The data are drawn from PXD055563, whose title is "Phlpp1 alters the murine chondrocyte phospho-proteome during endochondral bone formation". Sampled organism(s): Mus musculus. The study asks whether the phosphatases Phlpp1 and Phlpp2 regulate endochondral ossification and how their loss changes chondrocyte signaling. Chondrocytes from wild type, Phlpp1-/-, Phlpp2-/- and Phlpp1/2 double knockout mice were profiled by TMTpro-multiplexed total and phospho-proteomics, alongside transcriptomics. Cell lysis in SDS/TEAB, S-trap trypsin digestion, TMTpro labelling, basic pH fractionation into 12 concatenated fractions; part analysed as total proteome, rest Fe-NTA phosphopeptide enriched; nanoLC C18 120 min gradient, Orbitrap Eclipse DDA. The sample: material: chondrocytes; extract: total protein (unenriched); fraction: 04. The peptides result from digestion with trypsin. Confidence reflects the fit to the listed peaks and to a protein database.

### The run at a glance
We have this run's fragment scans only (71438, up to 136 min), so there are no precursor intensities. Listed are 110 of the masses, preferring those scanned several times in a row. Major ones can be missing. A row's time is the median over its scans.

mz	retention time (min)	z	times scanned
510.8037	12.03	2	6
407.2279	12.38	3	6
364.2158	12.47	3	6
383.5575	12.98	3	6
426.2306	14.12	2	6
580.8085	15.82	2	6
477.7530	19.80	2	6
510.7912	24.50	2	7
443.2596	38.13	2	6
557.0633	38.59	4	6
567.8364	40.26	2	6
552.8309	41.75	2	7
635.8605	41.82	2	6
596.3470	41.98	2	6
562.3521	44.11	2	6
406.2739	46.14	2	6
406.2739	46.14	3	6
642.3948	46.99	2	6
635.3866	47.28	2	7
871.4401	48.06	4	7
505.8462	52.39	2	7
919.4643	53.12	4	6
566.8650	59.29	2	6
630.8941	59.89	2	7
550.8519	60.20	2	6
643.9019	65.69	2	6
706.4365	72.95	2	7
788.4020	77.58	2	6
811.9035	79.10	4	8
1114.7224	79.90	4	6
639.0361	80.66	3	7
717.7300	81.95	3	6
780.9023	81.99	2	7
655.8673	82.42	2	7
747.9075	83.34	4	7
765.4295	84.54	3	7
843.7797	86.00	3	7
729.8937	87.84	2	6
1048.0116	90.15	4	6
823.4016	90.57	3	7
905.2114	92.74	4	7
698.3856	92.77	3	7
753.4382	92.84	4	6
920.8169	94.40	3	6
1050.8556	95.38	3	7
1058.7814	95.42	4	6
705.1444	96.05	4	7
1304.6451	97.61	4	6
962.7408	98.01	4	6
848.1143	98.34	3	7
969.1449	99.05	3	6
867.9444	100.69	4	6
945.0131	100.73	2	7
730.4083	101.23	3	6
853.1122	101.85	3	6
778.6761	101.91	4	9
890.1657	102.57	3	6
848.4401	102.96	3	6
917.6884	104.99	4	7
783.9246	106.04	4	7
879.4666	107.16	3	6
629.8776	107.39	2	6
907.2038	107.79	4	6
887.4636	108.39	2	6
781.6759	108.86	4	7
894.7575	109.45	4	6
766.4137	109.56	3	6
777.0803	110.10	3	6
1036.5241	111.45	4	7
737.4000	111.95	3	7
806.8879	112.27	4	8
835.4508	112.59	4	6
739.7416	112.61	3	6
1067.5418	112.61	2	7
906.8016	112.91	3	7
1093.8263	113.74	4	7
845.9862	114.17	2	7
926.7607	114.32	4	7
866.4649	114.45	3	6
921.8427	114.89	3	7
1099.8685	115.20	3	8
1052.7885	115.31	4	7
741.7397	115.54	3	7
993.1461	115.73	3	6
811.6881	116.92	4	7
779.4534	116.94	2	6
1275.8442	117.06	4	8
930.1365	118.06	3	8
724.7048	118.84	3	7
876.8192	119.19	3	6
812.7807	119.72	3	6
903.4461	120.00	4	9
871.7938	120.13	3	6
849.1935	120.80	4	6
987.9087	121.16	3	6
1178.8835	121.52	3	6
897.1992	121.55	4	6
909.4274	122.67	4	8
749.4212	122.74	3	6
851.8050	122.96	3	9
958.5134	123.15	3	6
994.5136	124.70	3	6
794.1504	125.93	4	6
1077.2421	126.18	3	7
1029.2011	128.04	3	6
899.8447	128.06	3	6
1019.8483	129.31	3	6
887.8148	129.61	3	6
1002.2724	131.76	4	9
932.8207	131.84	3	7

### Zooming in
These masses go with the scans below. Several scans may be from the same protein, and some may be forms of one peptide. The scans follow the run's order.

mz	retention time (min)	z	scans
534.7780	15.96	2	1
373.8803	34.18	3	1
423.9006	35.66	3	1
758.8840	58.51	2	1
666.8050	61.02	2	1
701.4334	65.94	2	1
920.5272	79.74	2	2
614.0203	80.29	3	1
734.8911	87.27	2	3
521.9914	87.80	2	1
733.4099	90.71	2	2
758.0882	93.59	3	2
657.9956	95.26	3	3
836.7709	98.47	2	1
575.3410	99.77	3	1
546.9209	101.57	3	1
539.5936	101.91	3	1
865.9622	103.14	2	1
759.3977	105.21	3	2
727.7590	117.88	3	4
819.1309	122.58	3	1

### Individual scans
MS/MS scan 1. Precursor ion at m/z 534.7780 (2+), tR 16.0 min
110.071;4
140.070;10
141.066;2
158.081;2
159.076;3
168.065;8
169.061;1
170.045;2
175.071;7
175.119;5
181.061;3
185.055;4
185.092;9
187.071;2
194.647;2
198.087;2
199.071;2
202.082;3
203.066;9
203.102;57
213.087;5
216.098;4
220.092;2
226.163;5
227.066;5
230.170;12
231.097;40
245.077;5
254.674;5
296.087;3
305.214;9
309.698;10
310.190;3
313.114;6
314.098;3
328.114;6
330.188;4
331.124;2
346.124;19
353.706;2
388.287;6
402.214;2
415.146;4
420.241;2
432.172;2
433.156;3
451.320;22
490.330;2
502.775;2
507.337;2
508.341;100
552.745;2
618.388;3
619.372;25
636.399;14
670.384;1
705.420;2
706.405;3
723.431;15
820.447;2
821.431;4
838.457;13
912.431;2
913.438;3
Leading candidate: TEDSQGK(+304.21) (secure, 99%)
From: Kinase D-interacting substrate of 220 kDa (Kidins220, E9Q9B7)
Labelled peaks:
  508.34 y2
  203.10 a2
  231.10 b2
  619.37 y3-NH3
  451.32 y1
  346.12 b3
  723.43 y4
  636.40 y3
  838.46 y5
  305.21 tag ion
  203.07 int DS
  175.07 int DS-CO
  313.11 int DSQ-H2O
  328.11 b3-H2O
  227.07 int ED-H2O
  213.09 b2-H2O
  245.08 int ED
  415.15 b4-H2O
  216.10 int SQ
  185.06 int DS-H2O
  821.43 y5-NH3
  433.16 b4
  706.41 y4-NH3
  618.39 y3-H2O
  353.71 y4-NH3 2+
  331.12 int DSQ
  198.09 int SQ-H2O
  705.42 y4-H2O
  820.45 y5-H2O
  490.33 y2-H2O

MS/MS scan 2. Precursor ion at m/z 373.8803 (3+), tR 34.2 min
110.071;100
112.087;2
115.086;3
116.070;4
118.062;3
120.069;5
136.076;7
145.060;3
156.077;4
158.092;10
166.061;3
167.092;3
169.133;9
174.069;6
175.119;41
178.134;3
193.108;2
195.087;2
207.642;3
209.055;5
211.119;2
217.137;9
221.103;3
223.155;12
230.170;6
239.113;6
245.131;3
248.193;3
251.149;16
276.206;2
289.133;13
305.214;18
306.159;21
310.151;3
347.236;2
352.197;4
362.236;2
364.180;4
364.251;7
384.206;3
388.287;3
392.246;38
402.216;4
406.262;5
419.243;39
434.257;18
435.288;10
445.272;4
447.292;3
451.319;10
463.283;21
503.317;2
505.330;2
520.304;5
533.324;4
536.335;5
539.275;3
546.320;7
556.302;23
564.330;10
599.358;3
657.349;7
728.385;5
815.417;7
Leading candidate: (+304.21)-SATHLMR (secure, 99%)
From: Annexin A8 (Anxa8, O35640)
Labelled peaks:
  110.07 imm(H)
  175.12 y1
  419.24 y3
  392.25 b1
  556.30 y4
  306.16 y2
  463.28 b2
  305.21 tag ion
  251.15 int HL
  289.13 y2-NH3
  223.16 int HL-CO
  435.29 a2
  564.33 b3
  158.09 y1-NH3
  217.14 int LM-CO
  364.25 a1
  657.35 y5
  546.32 b3-H2O
  239.11 int TH
  728.39 y6
  536.34 a3
  445.27 b2-H2O
  352.20 int THL
  402.22 y3-NH3
  539.28 y4-NH3
  245.13 int LM
  310.15 int ATH
  221.10 int TH-H2O
  112.09 imm(R-NH3)
  211.12 int TH-CO

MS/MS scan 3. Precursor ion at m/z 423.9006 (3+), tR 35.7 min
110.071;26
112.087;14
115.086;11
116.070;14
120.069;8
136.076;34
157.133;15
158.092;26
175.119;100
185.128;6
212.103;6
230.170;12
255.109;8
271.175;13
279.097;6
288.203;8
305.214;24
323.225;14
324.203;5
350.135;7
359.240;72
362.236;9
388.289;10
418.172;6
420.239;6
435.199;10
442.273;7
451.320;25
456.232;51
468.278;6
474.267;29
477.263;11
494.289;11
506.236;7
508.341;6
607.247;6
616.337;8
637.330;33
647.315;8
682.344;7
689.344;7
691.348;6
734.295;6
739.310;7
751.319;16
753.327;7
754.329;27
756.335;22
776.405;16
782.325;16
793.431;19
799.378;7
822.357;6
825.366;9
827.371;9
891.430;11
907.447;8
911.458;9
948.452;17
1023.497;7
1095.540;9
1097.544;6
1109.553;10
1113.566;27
Leading candidate: (+304.21)-GDRYDAIR (secure, 99%)
From: Ubiquitin-like modifier-activating enzyme 6 (Uba6, Q8C7R4)
Labelled peaks:
  175.12 y1
  359.24 y3
  456.23 b5 2+
  136.08 imm(Y)
  637.33 y5
  474.27 y4
  158.09 y1-NH3
  305.21 tag ion
  793.43 y6
  776.41 y6-NH3
  157.13 int AI-CO
  112.09 imm(R-NH3)
  271.18 y2-NH3
  891.43 y7-NH3
  477.26 b2
  435.20 int DRY
  911.46 b5
  362.24 b1
  616.34 b3-NH3
  288.20 y2
  350.14 int YDA
  506.24 int RYDA
  279.10 int YD
  185.13 int AI

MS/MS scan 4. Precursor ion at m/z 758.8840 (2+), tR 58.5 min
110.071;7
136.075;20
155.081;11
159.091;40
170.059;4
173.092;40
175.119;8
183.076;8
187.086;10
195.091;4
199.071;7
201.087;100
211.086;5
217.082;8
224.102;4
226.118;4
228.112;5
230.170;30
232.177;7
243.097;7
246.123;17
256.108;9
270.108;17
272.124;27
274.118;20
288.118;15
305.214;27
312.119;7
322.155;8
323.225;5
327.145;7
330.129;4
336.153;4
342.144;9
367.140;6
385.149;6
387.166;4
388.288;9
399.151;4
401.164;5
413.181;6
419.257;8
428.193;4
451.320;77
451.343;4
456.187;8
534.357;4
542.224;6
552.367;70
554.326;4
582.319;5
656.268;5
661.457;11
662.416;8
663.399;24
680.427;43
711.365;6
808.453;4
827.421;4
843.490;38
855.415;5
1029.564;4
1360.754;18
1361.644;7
Leading candidate: AEAESWYQTK(+304.21) (secure, 99%)
From: Keratin, type II cytoskeletal 6A (KRT6A, P02538, Homo sapiens) (or a close relative), a common contaminant
Labelled peaks:
  201.09 b2
  451.32 y1
  552.37 y2
  680.43 y3
  159.09 imm(W)
  173.09 a2
  843.49 y4
  305.21 tag ion
  272.12 b3
  663.40 y3-NH3
  136.08 imm(Y)
  274.12 int SW
  270.11 int AES-H2O
  246.12 int SW-CO
  288.12 int AES
  256.11 int SW-H2O
  662.42 y3-H2O
  183.08 b2-H2O
  217.08 int ES
  312.12 int EAE-H2O
  199.07 int ES-H2O
  656.27 b6-H2O
  401.16 b4
  534.36 y2-H2O
  330.13 int EAE
  1029.56 y5

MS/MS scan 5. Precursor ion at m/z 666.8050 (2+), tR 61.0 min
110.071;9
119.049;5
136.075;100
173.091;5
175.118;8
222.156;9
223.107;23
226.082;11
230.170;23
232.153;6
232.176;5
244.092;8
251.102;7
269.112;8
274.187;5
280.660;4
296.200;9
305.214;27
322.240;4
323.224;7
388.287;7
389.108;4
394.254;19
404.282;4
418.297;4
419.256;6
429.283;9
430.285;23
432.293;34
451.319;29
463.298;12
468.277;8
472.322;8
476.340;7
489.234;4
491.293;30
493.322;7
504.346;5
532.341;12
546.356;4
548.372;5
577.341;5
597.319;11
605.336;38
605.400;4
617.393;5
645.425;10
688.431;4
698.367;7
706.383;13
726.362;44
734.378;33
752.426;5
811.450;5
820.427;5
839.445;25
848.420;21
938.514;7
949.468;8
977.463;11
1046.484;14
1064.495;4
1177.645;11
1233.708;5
Leading candidate: (+304.21)-WNENESYS (secure, 99%)
From: Integrin alpha-6 (Itga6, Q61739)
Labelled peaks:
  136.08 imm(Y)
  605.34 b2
  734.38 b3
  491.29 b1
  305.21 tag ion
  848.42 b4
  1046.48 b6-H2O
  706.38 a3
  463.30 a1
  977.46 b5
  949.47 a5
  269.11 y2
  251.10 y2-H2O
  820.43 a4
  577.34 a2
  1064.50 b6

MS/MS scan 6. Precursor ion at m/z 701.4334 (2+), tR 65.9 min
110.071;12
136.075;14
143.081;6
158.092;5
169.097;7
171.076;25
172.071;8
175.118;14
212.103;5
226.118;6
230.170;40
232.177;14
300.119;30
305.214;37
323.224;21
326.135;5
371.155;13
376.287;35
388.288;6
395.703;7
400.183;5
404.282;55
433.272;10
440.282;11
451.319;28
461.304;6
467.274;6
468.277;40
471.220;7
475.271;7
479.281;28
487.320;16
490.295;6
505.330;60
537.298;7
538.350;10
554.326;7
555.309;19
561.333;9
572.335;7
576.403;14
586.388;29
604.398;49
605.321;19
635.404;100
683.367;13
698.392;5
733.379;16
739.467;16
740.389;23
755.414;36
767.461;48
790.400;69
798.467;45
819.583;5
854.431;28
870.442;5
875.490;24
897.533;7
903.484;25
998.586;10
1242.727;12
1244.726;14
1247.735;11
Leading candidate: unknown

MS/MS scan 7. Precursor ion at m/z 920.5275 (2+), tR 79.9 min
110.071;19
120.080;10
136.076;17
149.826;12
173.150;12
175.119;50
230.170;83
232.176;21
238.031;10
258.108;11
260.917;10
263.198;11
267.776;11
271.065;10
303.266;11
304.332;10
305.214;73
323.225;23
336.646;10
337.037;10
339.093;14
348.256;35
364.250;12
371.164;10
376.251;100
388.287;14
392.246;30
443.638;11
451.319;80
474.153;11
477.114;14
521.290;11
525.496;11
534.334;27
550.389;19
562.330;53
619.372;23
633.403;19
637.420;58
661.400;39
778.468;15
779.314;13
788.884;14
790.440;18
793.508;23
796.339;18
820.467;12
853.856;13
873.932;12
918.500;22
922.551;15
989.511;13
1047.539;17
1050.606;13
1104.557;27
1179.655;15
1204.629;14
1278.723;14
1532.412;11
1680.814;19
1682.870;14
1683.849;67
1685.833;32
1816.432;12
Leading candidate: (+304.21)-AWVEQEGVSVK(+304.21) (secure, 99%)
From: Annexin A8 (Anxa8, O35640)
Labelled peaks:
  376.25 b1
  451.32 y1
  305.21 tag ion
  637.42 y3
  562.33 b2
  661.40 b3
  348.26 a1
  534.33 a2
  1104.56 b7
  793.51 y5
  918.50 b5
  633.40 a3
  550.39 y2
  790.44 b4
  1047.54 b6
  922.55 y6
  1179.66 y8
  1278.72 y9
  1050.61 y7
  258.11 int EQ

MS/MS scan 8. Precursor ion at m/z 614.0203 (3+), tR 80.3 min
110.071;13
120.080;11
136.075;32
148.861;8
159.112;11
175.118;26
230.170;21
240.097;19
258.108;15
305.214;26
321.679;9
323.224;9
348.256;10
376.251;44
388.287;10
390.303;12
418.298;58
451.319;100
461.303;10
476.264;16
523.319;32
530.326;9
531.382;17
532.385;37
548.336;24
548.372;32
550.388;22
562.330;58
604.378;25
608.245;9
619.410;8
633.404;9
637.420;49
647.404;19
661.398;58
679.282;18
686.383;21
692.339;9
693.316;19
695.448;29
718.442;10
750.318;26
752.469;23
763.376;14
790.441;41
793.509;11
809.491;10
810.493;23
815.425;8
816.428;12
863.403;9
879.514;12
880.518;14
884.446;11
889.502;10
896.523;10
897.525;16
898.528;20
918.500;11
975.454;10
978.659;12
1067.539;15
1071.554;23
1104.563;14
Same neutral mass as scan 7, in a different charge state and at about the same time. Recurring here: scan 7's b3, b4, b5, b7, y1, y2, y3 and y5.
Leading candidate: (+304.21)-AWVEQEGVSVK(+304.21) (secure, 99%)
From: Annexin A8 (Anxa8, O35640)
Labelled peaks:
  451.32 y1
  661.40 b3
  562.33 b2
  637.42 y3
  376.25 b1
  790.44 b4
  305.21 tag ion
  550.39 y2
  1104.56 b7
  793.51 y5
  918.50 b5
  348.26 a1
  633.40 a3
  619.41 y3-H2O

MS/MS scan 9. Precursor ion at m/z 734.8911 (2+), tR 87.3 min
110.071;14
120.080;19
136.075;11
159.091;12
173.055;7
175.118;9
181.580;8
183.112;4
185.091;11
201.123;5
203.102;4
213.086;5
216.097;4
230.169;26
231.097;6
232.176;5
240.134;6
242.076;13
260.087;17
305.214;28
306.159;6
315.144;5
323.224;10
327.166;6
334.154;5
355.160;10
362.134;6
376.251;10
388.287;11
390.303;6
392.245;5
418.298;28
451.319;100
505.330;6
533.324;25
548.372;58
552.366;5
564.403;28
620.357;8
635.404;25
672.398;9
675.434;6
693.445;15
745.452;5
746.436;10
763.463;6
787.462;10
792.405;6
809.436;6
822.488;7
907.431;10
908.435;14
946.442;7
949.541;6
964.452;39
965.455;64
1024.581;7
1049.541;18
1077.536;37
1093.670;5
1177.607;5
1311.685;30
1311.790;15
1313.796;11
Leading candidate: DGSLFWQSPK(+304.21) (secure, 99%)
From: Ubiquitin-like modifier-activating enzyme 6 (Uba6, Q8C7R4)
Labelled peaks:
  451.32 y1
  548.37 y2
  305.21 tag ion
  635.40 y3
  120.08 imm(F)
  260.09 b3
  242.08 b3-H2O
  159.09 imm(W)
  355.16 b4-H2O
  746.44 y4-NH3
  173.06 b2
  763.46 y4
  949.54 y5
  745.45 y4-H2O

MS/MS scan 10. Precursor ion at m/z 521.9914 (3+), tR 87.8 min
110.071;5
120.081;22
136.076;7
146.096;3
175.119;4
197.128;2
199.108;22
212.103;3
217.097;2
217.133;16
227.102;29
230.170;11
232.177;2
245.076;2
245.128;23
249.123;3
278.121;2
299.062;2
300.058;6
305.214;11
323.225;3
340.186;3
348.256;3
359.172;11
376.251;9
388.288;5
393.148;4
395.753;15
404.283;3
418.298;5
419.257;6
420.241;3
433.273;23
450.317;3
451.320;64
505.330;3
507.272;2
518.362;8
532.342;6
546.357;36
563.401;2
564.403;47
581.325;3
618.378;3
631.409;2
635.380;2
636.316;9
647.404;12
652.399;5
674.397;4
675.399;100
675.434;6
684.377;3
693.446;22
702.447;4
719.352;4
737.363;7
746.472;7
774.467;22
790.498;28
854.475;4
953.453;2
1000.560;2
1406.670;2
Leading candidate: (+304.21)-AGIEVPEIK(+304.21) (secure, 99%)
From: Peptidyl-glycine alpha-amidating monooxygenase (Pam, P97467)
Labelled peaks:
  675.40 b4
  451.32 y1
  564.40 y2
  546.36 b3
  227.10 int PE
  790.50 y4
  433.27 b2
  693.45 y3
  774.47 b5
  199.11 int PE-CO
  395.75 y4 2+
  647.40 a4
  305.21 tag ion
  376.25 b1
  518.36 a3
  746.47 a5
  675.43 y3-H2O
  348.26 a1
  340.19 int PEI
  197.13 int VP
  1000.56 b7

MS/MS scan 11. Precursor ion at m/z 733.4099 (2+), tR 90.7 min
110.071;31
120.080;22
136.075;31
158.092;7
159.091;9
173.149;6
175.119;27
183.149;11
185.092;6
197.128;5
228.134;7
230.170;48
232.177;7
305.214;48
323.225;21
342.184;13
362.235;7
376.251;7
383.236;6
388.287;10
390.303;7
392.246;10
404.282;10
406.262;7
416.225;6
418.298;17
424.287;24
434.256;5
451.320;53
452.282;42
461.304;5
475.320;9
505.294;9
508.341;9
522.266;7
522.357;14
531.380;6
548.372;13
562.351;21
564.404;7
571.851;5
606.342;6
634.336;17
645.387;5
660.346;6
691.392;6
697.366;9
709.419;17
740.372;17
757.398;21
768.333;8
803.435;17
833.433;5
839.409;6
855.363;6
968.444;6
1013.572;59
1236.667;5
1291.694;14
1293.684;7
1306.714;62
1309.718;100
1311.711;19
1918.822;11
Leading candidate: (+304.21)-SVAFPPFPSGR (secure, 99%)
From: Core histone macro-H2A.2 (Macroh2a2, Q8CCK0)
Labelled peaks:
  305.21 tag ion
  175.12 y1
  120.08 imm(F)
  757.40 y7
  562.35 b3
  709.42 b4
  740.37 y7-NH3
  1291.69 b10
  392.25 b1
  158.09 y1-NH3
  660.35 y6
  416.23 y4

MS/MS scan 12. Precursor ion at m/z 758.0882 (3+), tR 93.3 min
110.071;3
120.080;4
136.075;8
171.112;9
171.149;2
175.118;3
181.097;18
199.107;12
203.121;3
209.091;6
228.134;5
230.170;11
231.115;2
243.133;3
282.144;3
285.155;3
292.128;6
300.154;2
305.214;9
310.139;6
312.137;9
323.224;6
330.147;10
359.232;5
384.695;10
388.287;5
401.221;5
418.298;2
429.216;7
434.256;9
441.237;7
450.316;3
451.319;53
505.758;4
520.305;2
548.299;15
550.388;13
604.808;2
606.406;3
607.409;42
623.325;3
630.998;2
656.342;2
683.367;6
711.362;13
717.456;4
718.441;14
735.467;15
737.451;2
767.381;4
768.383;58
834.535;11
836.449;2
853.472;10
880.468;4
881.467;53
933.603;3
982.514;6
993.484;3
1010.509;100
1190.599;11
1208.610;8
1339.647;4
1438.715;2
Leading candidate: (+304.21)-ENYGIEPTMVVQGVK(+304.21) (secure, 99%)
From: Ubiquitin-like modifier-activating enzyme 6 (Uba6, Q8C7R4)
Labelled peaks:
  1010.51 b6
  768.38 b4
  881.47 b5
  451.32 y1
  607.41 y3
  181.10 int PT-H2O
  548.30 b2
  735.47 y4
  718.44 y4-NH3
  711.36 b3
  550.39 y2
  199.11 int PT
  1190.60 b8-H2O
  834.54 y5
  853.47 a5
  330.15 int PTM
  305.21 tag ion
  171.11 int GI
  312.14 int PTM-H2O
  434.26 b1
  1208.61 b8
  136.08 imm(Y)
  429.22 int PTMV
  683.37 a3
  982.51 a6
  228.13 int VQ
  717.46 y4-H2O
  1339.65 b9
  243.13 int IE
  993.48 b6-NH3
  933.60 y6
  285.16 int VQG
  203.12 int MV-CO
  282.14 int GIE-H2O
  1438.72 b10
  300.15 int GIE
  656.34 int PTMVVQ
  520.31 a2
  231.12 int MV

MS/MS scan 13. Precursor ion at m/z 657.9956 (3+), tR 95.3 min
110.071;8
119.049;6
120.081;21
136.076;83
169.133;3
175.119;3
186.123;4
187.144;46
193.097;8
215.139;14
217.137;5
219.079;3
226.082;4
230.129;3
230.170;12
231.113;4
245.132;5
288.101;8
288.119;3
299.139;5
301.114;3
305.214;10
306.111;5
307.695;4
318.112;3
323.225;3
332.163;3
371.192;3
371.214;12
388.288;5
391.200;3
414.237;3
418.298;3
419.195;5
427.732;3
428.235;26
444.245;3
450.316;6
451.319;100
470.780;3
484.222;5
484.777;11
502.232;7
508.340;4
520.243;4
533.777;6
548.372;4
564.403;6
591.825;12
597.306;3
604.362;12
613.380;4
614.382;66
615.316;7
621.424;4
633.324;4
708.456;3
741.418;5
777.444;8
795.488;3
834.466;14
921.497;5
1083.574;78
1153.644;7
Leading candidate: TLSSMIMADTSGYYK(+304.21) (secure, 99%)
From: Annexin A8 (Anxa8, O35640)
Labelled peaks:
  451.32 y1
  136.08 imm(Y)
  614.38 y2
  187.14 a2
  215.14 b2
  834.47 y4
  305.21 tag ion
  288.10 int SSM-H2O
  777.44 y3
  502.23 b5-H2O
  615.32 b6-H2O
  306.11 int SSM
  921.50 y5
  245.13 int MI
  419.20 int LSSM
  217.14 int MI-CO
  633.32 b6
  307.70 y2 2+
  520.24 b5
  371.19 b4-H2O
  318.11 int MAD
  219.08 int SM
  332.16 int SMI
  288.12 int ADT

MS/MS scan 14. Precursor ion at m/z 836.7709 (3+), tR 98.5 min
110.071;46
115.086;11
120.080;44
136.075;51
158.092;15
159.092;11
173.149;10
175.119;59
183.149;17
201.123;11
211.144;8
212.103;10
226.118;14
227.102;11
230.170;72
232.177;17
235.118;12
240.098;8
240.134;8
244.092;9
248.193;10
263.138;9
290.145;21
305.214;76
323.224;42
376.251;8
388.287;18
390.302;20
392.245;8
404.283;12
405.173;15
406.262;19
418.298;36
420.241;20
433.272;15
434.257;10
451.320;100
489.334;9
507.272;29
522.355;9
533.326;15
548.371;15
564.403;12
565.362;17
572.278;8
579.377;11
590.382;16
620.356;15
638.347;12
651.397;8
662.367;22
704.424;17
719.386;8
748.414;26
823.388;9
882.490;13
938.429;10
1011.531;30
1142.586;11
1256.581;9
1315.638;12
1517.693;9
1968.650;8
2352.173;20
Leading candidate: (+304.21)-SDLQMTVLSFEK(+304.21)DDDR at M+1 (secure, 99%)
From: Ubiquitin-like modifier-activating enzyme 6 (Uba6, Q8C7R4)
Labelled peaks:
  305.21 tag ion
  175.12 y1
  120.08 imm(F)
  507.27 b2
  748.41 b4
  290.15 y2
  620.36 b3
  158.09 y1-NH3
  405.17 y3
  1315.64 y8
  392.25 b1

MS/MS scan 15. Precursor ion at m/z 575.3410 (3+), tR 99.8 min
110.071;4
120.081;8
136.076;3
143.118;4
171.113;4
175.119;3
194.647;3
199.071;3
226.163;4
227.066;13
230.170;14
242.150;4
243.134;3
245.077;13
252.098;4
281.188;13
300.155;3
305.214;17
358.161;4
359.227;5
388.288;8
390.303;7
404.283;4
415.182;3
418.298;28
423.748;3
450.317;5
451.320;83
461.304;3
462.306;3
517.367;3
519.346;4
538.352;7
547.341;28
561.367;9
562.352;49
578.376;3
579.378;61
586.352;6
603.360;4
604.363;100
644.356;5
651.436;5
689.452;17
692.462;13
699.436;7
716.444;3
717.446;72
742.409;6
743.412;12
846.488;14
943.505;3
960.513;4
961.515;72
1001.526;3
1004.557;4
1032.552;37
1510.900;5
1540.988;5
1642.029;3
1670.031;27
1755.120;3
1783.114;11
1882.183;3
Leading candidate: (+304.21)-LEGLEDALQK(+304.21) (secure, 99%)
From: Keratin, type II cytoskeletal 6A (KRT6A, P02538, Homo sapiens) (or a close relative), a common contaminant
Labelled peaks:
  604.36 b3
  451.32 y1
  717.45 b4
  961.52 b6
  579.38 y2
  562.35 y2-NH3
  1032.55 b7
  418.30 b1
  547.34 b2
  305.21 tag ion
  689.45 a4
  846.49 b5
  692.46 y3
  227.07 int ED-H2O
  245.08 int ED
  561.37 y2-H2O
  390.30 a1
  699.44 b4-H2O
  586.35 b3-H2O
  143.12 int GL-CO
  1004.56 a7
  358.16 int LED
  242.15 int LQ
  226.16 y1 2+
  519.35 a2
  171.11 int GL
  943.51 b6-H2O
  415.18 int GLED
  243.13 int LE
  300.16 int EGL

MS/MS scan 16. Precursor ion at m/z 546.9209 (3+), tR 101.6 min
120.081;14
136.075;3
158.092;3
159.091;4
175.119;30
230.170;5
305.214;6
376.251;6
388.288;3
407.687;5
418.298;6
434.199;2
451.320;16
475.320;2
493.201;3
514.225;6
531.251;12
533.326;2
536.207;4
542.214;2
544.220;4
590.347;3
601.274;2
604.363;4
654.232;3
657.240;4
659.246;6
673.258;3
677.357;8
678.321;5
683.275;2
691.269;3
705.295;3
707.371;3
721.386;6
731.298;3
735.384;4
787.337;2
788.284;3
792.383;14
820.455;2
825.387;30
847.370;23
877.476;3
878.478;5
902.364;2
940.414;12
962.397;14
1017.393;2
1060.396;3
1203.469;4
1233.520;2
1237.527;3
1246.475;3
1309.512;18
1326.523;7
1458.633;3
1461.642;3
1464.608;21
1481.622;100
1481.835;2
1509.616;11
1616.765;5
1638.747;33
Leading candidate: (+304.21)-AWDDFFPGSDR with a sodium ion in place of a proton (+21.982 Da) (unlocalised) (probable, 90%)
From: PRA1 family protein 3 (Arl6ip5, Q8R5J9)
Labelled peaks:
  1638.75 precursor
  825.39 y7
  175.12 y1
  962.40 y8
  120.08 imm(F)
  531.25 y5
  677.36 b3
  305.21 tag ion
  514.23 y5-NH3
  376.25 b1
  678.32 y6
  159.09 imm(W)
  1246.48 y10-NH3
  1060.40 y9-NH3
  158.09 y1-NH3
  434.20 y4

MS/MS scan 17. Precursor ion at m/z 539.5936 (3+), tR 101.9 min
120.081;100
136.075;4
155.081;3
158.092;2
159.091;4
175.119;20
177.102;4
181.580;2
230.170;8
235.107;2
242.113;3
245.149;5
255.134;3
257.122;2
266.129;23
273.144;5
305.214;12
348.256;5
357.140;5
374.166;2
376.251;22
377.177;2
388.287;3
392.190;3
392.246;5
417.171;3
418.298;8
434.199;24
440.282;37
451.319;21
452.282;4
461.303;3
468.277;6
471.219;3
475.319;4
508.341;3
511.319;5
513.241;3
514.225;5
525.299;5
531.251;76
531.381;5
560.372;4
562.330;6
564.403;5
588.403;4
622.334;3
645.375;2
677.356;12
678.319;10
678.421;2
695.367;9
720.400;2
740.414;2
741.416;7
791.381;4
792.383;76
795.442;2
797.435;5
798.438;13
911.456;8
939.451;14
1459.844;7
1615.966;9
Compared with scan 16, this peptide measures about 21.98 Da lighter. Shared peaks include that scan's b1, b3, y1, y4, y5 and y6.
Leading candidate: (+304.21)-AWDDFFPGSDR (secure, 99%)
From: PRA1 family protein 3 (Arl6ip5, Q8R5J9)
Labelled peaks:
  120.08 imm(F)
  792.38 b4
  531.25 y5
  434.20 y4
  266.13 y5 2+
  376.25 b1
  175.12 y1
  939.45 b5
  677.36 b3
  305.21 tag ion
  678.32 y6
  911.46 a5
  562.33 b2
  514.23 y5-NH3
  348.26 a1
  357.14 int PGSD
  159.09 imm(W)
  155.08 int PG
  513.24 y5-H2O
  242.11 int PGS
  417.17 y4-NH3
  158.09 y1-NH3
  377.18 y3
  257.12 y5-H2O 2+

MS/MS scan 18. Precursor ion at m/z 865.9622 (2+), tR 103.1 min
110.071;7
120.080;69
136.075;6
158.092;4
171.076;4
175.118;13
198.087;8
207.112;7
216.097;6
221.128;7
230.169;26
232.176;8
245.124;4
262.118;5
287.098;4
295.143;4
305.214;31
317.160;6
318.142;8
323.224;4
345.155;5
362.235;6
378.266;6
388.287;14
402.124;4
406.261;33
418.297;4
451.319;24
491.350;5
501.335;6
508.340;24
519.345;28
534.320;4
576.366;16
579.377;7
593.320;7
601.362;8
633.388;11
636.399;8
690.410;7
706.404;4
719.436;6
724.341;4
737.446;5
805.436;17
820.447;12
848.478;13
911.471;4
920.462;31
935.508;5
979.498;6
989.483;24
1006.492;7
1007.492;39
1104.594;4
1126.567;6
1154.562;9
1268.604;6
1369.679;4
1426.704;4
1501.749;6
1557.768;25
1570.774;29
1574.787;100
Leading candidate: (+304.21)-GSSGLNLGNFFASR (probable, 90%)
From: Peptidyl-glycine alpha-amidating monooxygenase (Pam, P97467)
Labelled peaks:
  120.08 imm(F)
  305.21 tag ion
  175.12 y1
  820.45 b6
  593.32 b4
  362.24 b1
  1369.68 y13
  158.09 y1-NH3
  706.40 b5
  724.34 y6-NH3
  245.12 y2-NH3
  1104.59 b9
  911.47 y8

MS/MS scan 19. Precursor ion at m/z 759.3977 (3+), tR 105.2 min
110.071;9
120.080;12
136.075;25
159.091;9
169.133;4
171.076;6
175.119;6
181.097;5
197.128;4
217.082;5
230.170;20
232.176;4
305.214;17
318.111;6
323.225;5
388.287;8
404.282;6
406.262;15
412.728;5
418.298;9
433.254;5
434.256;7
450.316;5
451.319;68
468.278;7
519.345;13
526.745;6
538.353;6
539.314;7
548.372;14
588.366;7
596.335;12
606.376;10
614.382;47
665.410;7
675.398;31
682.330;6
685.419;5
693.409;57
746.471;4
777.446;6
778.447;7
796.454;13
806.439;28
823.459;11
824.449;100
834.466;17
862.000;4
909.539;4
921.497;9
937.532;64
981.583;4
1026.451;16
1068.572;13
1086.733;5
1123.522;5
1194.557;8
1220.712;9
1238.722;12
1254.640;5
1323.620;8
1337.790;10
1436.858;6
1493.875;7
Compared with scan 13, this peptide measures about 304.21 Da heavier. The peaks in common include that scan's y1, y2, y3, y4 and y5. Shifted by that mass: scan 13's b2 to 519.35, b5 to 824.45, b6 to 937.53.
Leading candidate: (+304.21)-TLSSMIMADTSGYYK(+304.21) (secure, 99%)
From: Annexin A8 (Anxa8, O35640)
Labelled peaks:
  824.45 b5
  451.32 y1
  937.53 b6
  693.41 b4
  614.38 y2
  675.40 b4-H2O
  806.44 b5-H2O
  136.08 imm(Y)
  305.21 tag ion
  834.47 y4
  406.26 b1
  1068.57 b7
  519.35 b2
  796.45 a5
  606.38 b3
  921.50 y5
  665.41 a4
  588.37 b3-H2O
  777.45 y3
  318.11 int MAD
  1254.64 b9
  217.08 int DT
  909.54 a6

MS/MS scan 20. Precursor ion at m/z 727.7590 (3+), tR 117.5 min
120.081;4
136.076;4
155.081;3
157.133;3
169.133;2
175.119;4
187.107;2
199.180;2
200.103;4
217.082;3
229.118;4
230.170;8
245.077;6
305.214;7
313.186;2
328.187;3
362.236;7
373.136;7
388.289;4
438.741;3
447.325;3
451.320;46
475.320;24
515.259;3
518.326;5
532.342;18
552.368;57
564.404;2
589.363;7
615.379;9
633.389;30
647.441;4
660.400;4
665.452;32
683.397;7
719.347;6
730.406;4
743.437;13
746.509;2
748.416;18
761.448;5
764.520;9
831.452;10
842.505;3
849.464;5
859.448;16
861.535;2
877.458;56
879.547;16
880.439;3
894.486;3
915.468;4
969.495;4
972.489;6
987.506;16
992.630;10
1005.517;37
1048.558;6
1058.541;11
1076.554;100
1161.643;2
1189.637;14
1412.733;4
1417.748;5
Leading candidate: (+304.21)-GIGTN(+0.98)EQAIIDVLTK(+304.21) (secure, 99%)
From: Annexin A8 (Anxa8, O35640)
Labelled peaks:
  1076.55 b8
  552.37 y2
  877.46 b6
  451.32 y1
  1005.52 b7
  665.45 y3
  633.39 b4
  475.32 b2
  748.42 b5
  532.34 b3
  987.51 b7-H2O
  879.55 y5
  859.45 b6-H2O
  1189.64 b9
  1058.54 b8-H2O
  992.63 y6
  615.38 b4-H2O
  764.52 y4
  362.24 b1
  305.21 tag ion
  373.14 int N(+0.98)EQ
  245.08 int N(+0.98)E
  1048.56 a8
  849.46 a6
  1417.75 b11
  730.41 b5-H2O
  229.12 int ID
  200.10 int QA
  647.44 y3-H2O
  217.08 int TN(+0.98)
  447.33 a2
  328.19 int IDV
  313.19 int QAI
  746.51 y4-H2O
  861.54 y5-H2O
  1161.64 a9

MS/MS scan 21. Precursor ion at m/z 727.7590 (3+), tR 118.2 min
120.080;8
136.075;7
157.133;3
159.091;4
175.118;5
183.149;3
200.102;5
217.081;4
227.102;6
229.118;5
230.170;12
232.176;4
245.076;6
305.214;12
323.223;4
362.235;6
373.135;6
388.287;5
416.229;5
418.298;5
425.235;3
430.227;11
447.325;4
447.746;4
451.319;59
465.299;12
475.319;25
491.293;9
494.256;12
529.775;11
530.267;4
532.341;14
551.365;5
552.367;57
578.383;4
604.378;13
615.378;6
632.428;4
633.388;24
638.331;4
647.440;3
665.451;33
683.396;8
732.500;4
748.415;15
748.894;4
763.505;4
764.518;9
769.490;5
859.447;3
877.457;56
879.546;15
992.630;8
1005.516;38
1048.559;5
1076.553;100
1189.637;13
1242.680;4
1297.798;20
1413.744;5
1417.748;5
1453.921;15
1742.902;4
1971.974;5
The same precursor as scan 20. Recurring here: that scan's b9, b11, y1, y2, y3, y4, y5 and y6.
Leading candidate: (+304.21)-GIGTN(+0.98)EQAIIDVLTK(+304.21) (secure, 99%)
From: Annexin A8 (Anxa8, O35640)
Labelled peaks:
  1076.55 b8
  451.32 y1
  552.37 y2
  877.46 b6
  1005.52 b7
  665.45 y3
  475.32 b2
  633.39 b4
  748.42 b5
  879.55 y5
  532.34 b3
  1189.64 b9
  305.21 tag ion
  764.52 y4
  992.63 y6
  362.24 b1
  615.38 b4-H2O
  245.08 int N(+0.98)E
  373.14 int N(+0.98)EQ
  229.12 int ID
  1417.75 b11
  1048.56 a8
  200.10 int QA
  217.08 int TN(+0.98)
  447.33 a2
  647.44 y3-H2O
  859.45 b6-H2O

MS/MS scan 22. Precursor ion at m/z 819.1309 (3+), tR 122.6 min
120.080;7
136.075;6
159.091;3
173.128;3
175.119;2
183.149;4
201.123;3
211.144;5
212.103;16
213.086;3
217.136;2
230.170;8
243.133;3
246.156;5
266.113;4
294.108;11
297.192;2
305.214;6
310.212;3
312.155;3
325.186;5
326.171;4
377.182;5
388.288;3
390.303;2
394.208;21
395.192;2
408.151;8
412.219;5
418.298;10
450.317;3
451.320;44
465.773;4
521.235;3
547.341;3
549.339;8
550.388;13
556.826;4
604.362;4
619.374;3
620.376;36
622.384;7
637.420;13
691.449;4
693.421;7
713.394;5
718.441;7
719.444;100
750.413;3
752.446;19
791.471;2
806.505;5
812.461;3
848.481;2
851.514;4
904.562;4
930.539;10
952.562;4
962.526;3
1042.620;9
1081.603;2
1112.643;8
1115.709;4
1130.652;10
Leading candidate: (+304.21)-LMAVPNLSMLETVDSVK(+304.21) (secure, 99%)
From: Pyridoxal phosphate homeostasis protein (Plpbp, Q9Z2Y8)
Labelled peaks:
  719.44 b4
  451.32 y1
  620.38 b3
  752.45 y4
  212.10 int PN
  550.39 y2
  637.42 y3
  418.30 b1
  1130.65 b8
  930.54 b6
  549.34 b2
  1112.64 b8-H2O
  305.21 tag ion
  412.22 int PNLS
  325.19 int PNL
  691.45 a4
  952.56 y6
  851.51 y5
  173.13 int LS-CO
  310.21 y3-H2O 2+
  243.13 int LE
  201.12 int LS
  1081.60 y7
  390.30 a1

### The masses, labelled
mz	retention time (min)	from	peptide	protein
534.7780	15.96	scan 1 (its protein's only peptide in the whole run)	TEDSQGK(+304.21)	Kidins220 (rests on one peptide)
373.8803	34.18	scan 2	(+304.21)-SATHLMR	Anxa8
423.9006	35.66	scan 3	(+304.21)-GDRYDAIR	Uba6
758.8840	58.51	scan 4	AEAESWYQTK(+304.21)	KRT6A of Homo sapiens (or a close relative), a contaminant
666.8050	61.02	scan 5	(+304.21)-WNENESYS	Itga6
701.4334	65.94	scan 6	unknown	-
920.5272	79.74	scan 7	(+304.21)-AWVEQEGVSVK(+304.21)	Anxa8
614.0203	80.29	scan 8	(+304.21)-AWVEQEGVSVK(+304.21)	Anxa8
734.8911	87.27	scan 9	DGSLFWQSPK(+304.21)	Uba6
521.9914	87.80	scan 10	(+304.21)-AGIEVPEIK(+304.21)	Pam
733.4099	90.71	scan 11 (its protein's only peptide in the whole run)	(+304.21)-SVAFPPFPSGR	Macroh2a2 (rests on one peptide)
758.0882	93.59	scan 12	(+304.21)-ENYGIEPTMVVQGVK(+304.21)	Uba6
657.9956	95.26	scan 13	TLSSMIMADTSGYYK(+304.21)	Anxa8
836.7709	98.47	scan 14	(+304.21)-SDLQMTVLSFEK(+304.21)DDDR at M+1	Uba6
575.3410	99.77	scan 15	(+304.21)-LEGLEDALQK(+304.21)	KRT6A of Homo sapiens (or a close relative), a contaminant
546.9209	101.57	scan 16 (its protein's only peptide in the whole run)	(+304.21)-AWDDFFPGSDR and a sodium ion in place of a proton (+21.982 Da), position not fixed by the fragments	Arl6ip5 (rests on one peptide)
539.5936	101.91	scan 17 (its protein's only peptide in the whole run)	(+304.21)-AWDDFFPGSDR	Arl6ip5 (rests on one peptide)
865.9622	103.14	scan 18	(+304.21)-GSSGLNLGNFFASR	Pam
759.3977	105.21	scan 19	(+304.21)-TLSSMIMADTSGYYK(+304.21)	Anxa8
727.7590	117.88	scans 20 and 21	(+304.21)-GIGTN(+0.98)EQAIIDVLTK(+304.21)	Anxa8
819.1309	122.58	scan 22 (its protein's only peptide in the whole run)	(+304.21)-LMAVPNLSMLETVDSVK(+304.21)	Plpbp (rests on one peptide)

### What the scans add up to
- Scans 2, 7, 8, 13, 19, 20 and 21: 4 peptides of Annexin A8 (Anxa8, O35640). These scans cover residues 6-16, 36-50, 209-215 and 302-316 of its 327 residues.
- Scans 3, 9, 12 and 14: 4 peptides of Ubiquitin-like modifier-activating enzyme 6 (Uba6, Q8C7R4). These scans cover residues 440-447, 730-739, 840-855 and 977-991 of its 1053 residues.
- Scans 4 and 15: 2 peptides of Keratin, type II cytoskeletal 6A (KRT6A, P02538, Homo sapiens), a common contaminant. These scans cover residues 350-359 and 427-436 of its 564 residues. Each could also come from a close relative.
- Scans 10 and 18: 2 peptides of Peptidyl-glycine alpha-amidating monooxygenase (Pam, P97467). These scans cover residues 826-834 and 923-936 of its 979 residues.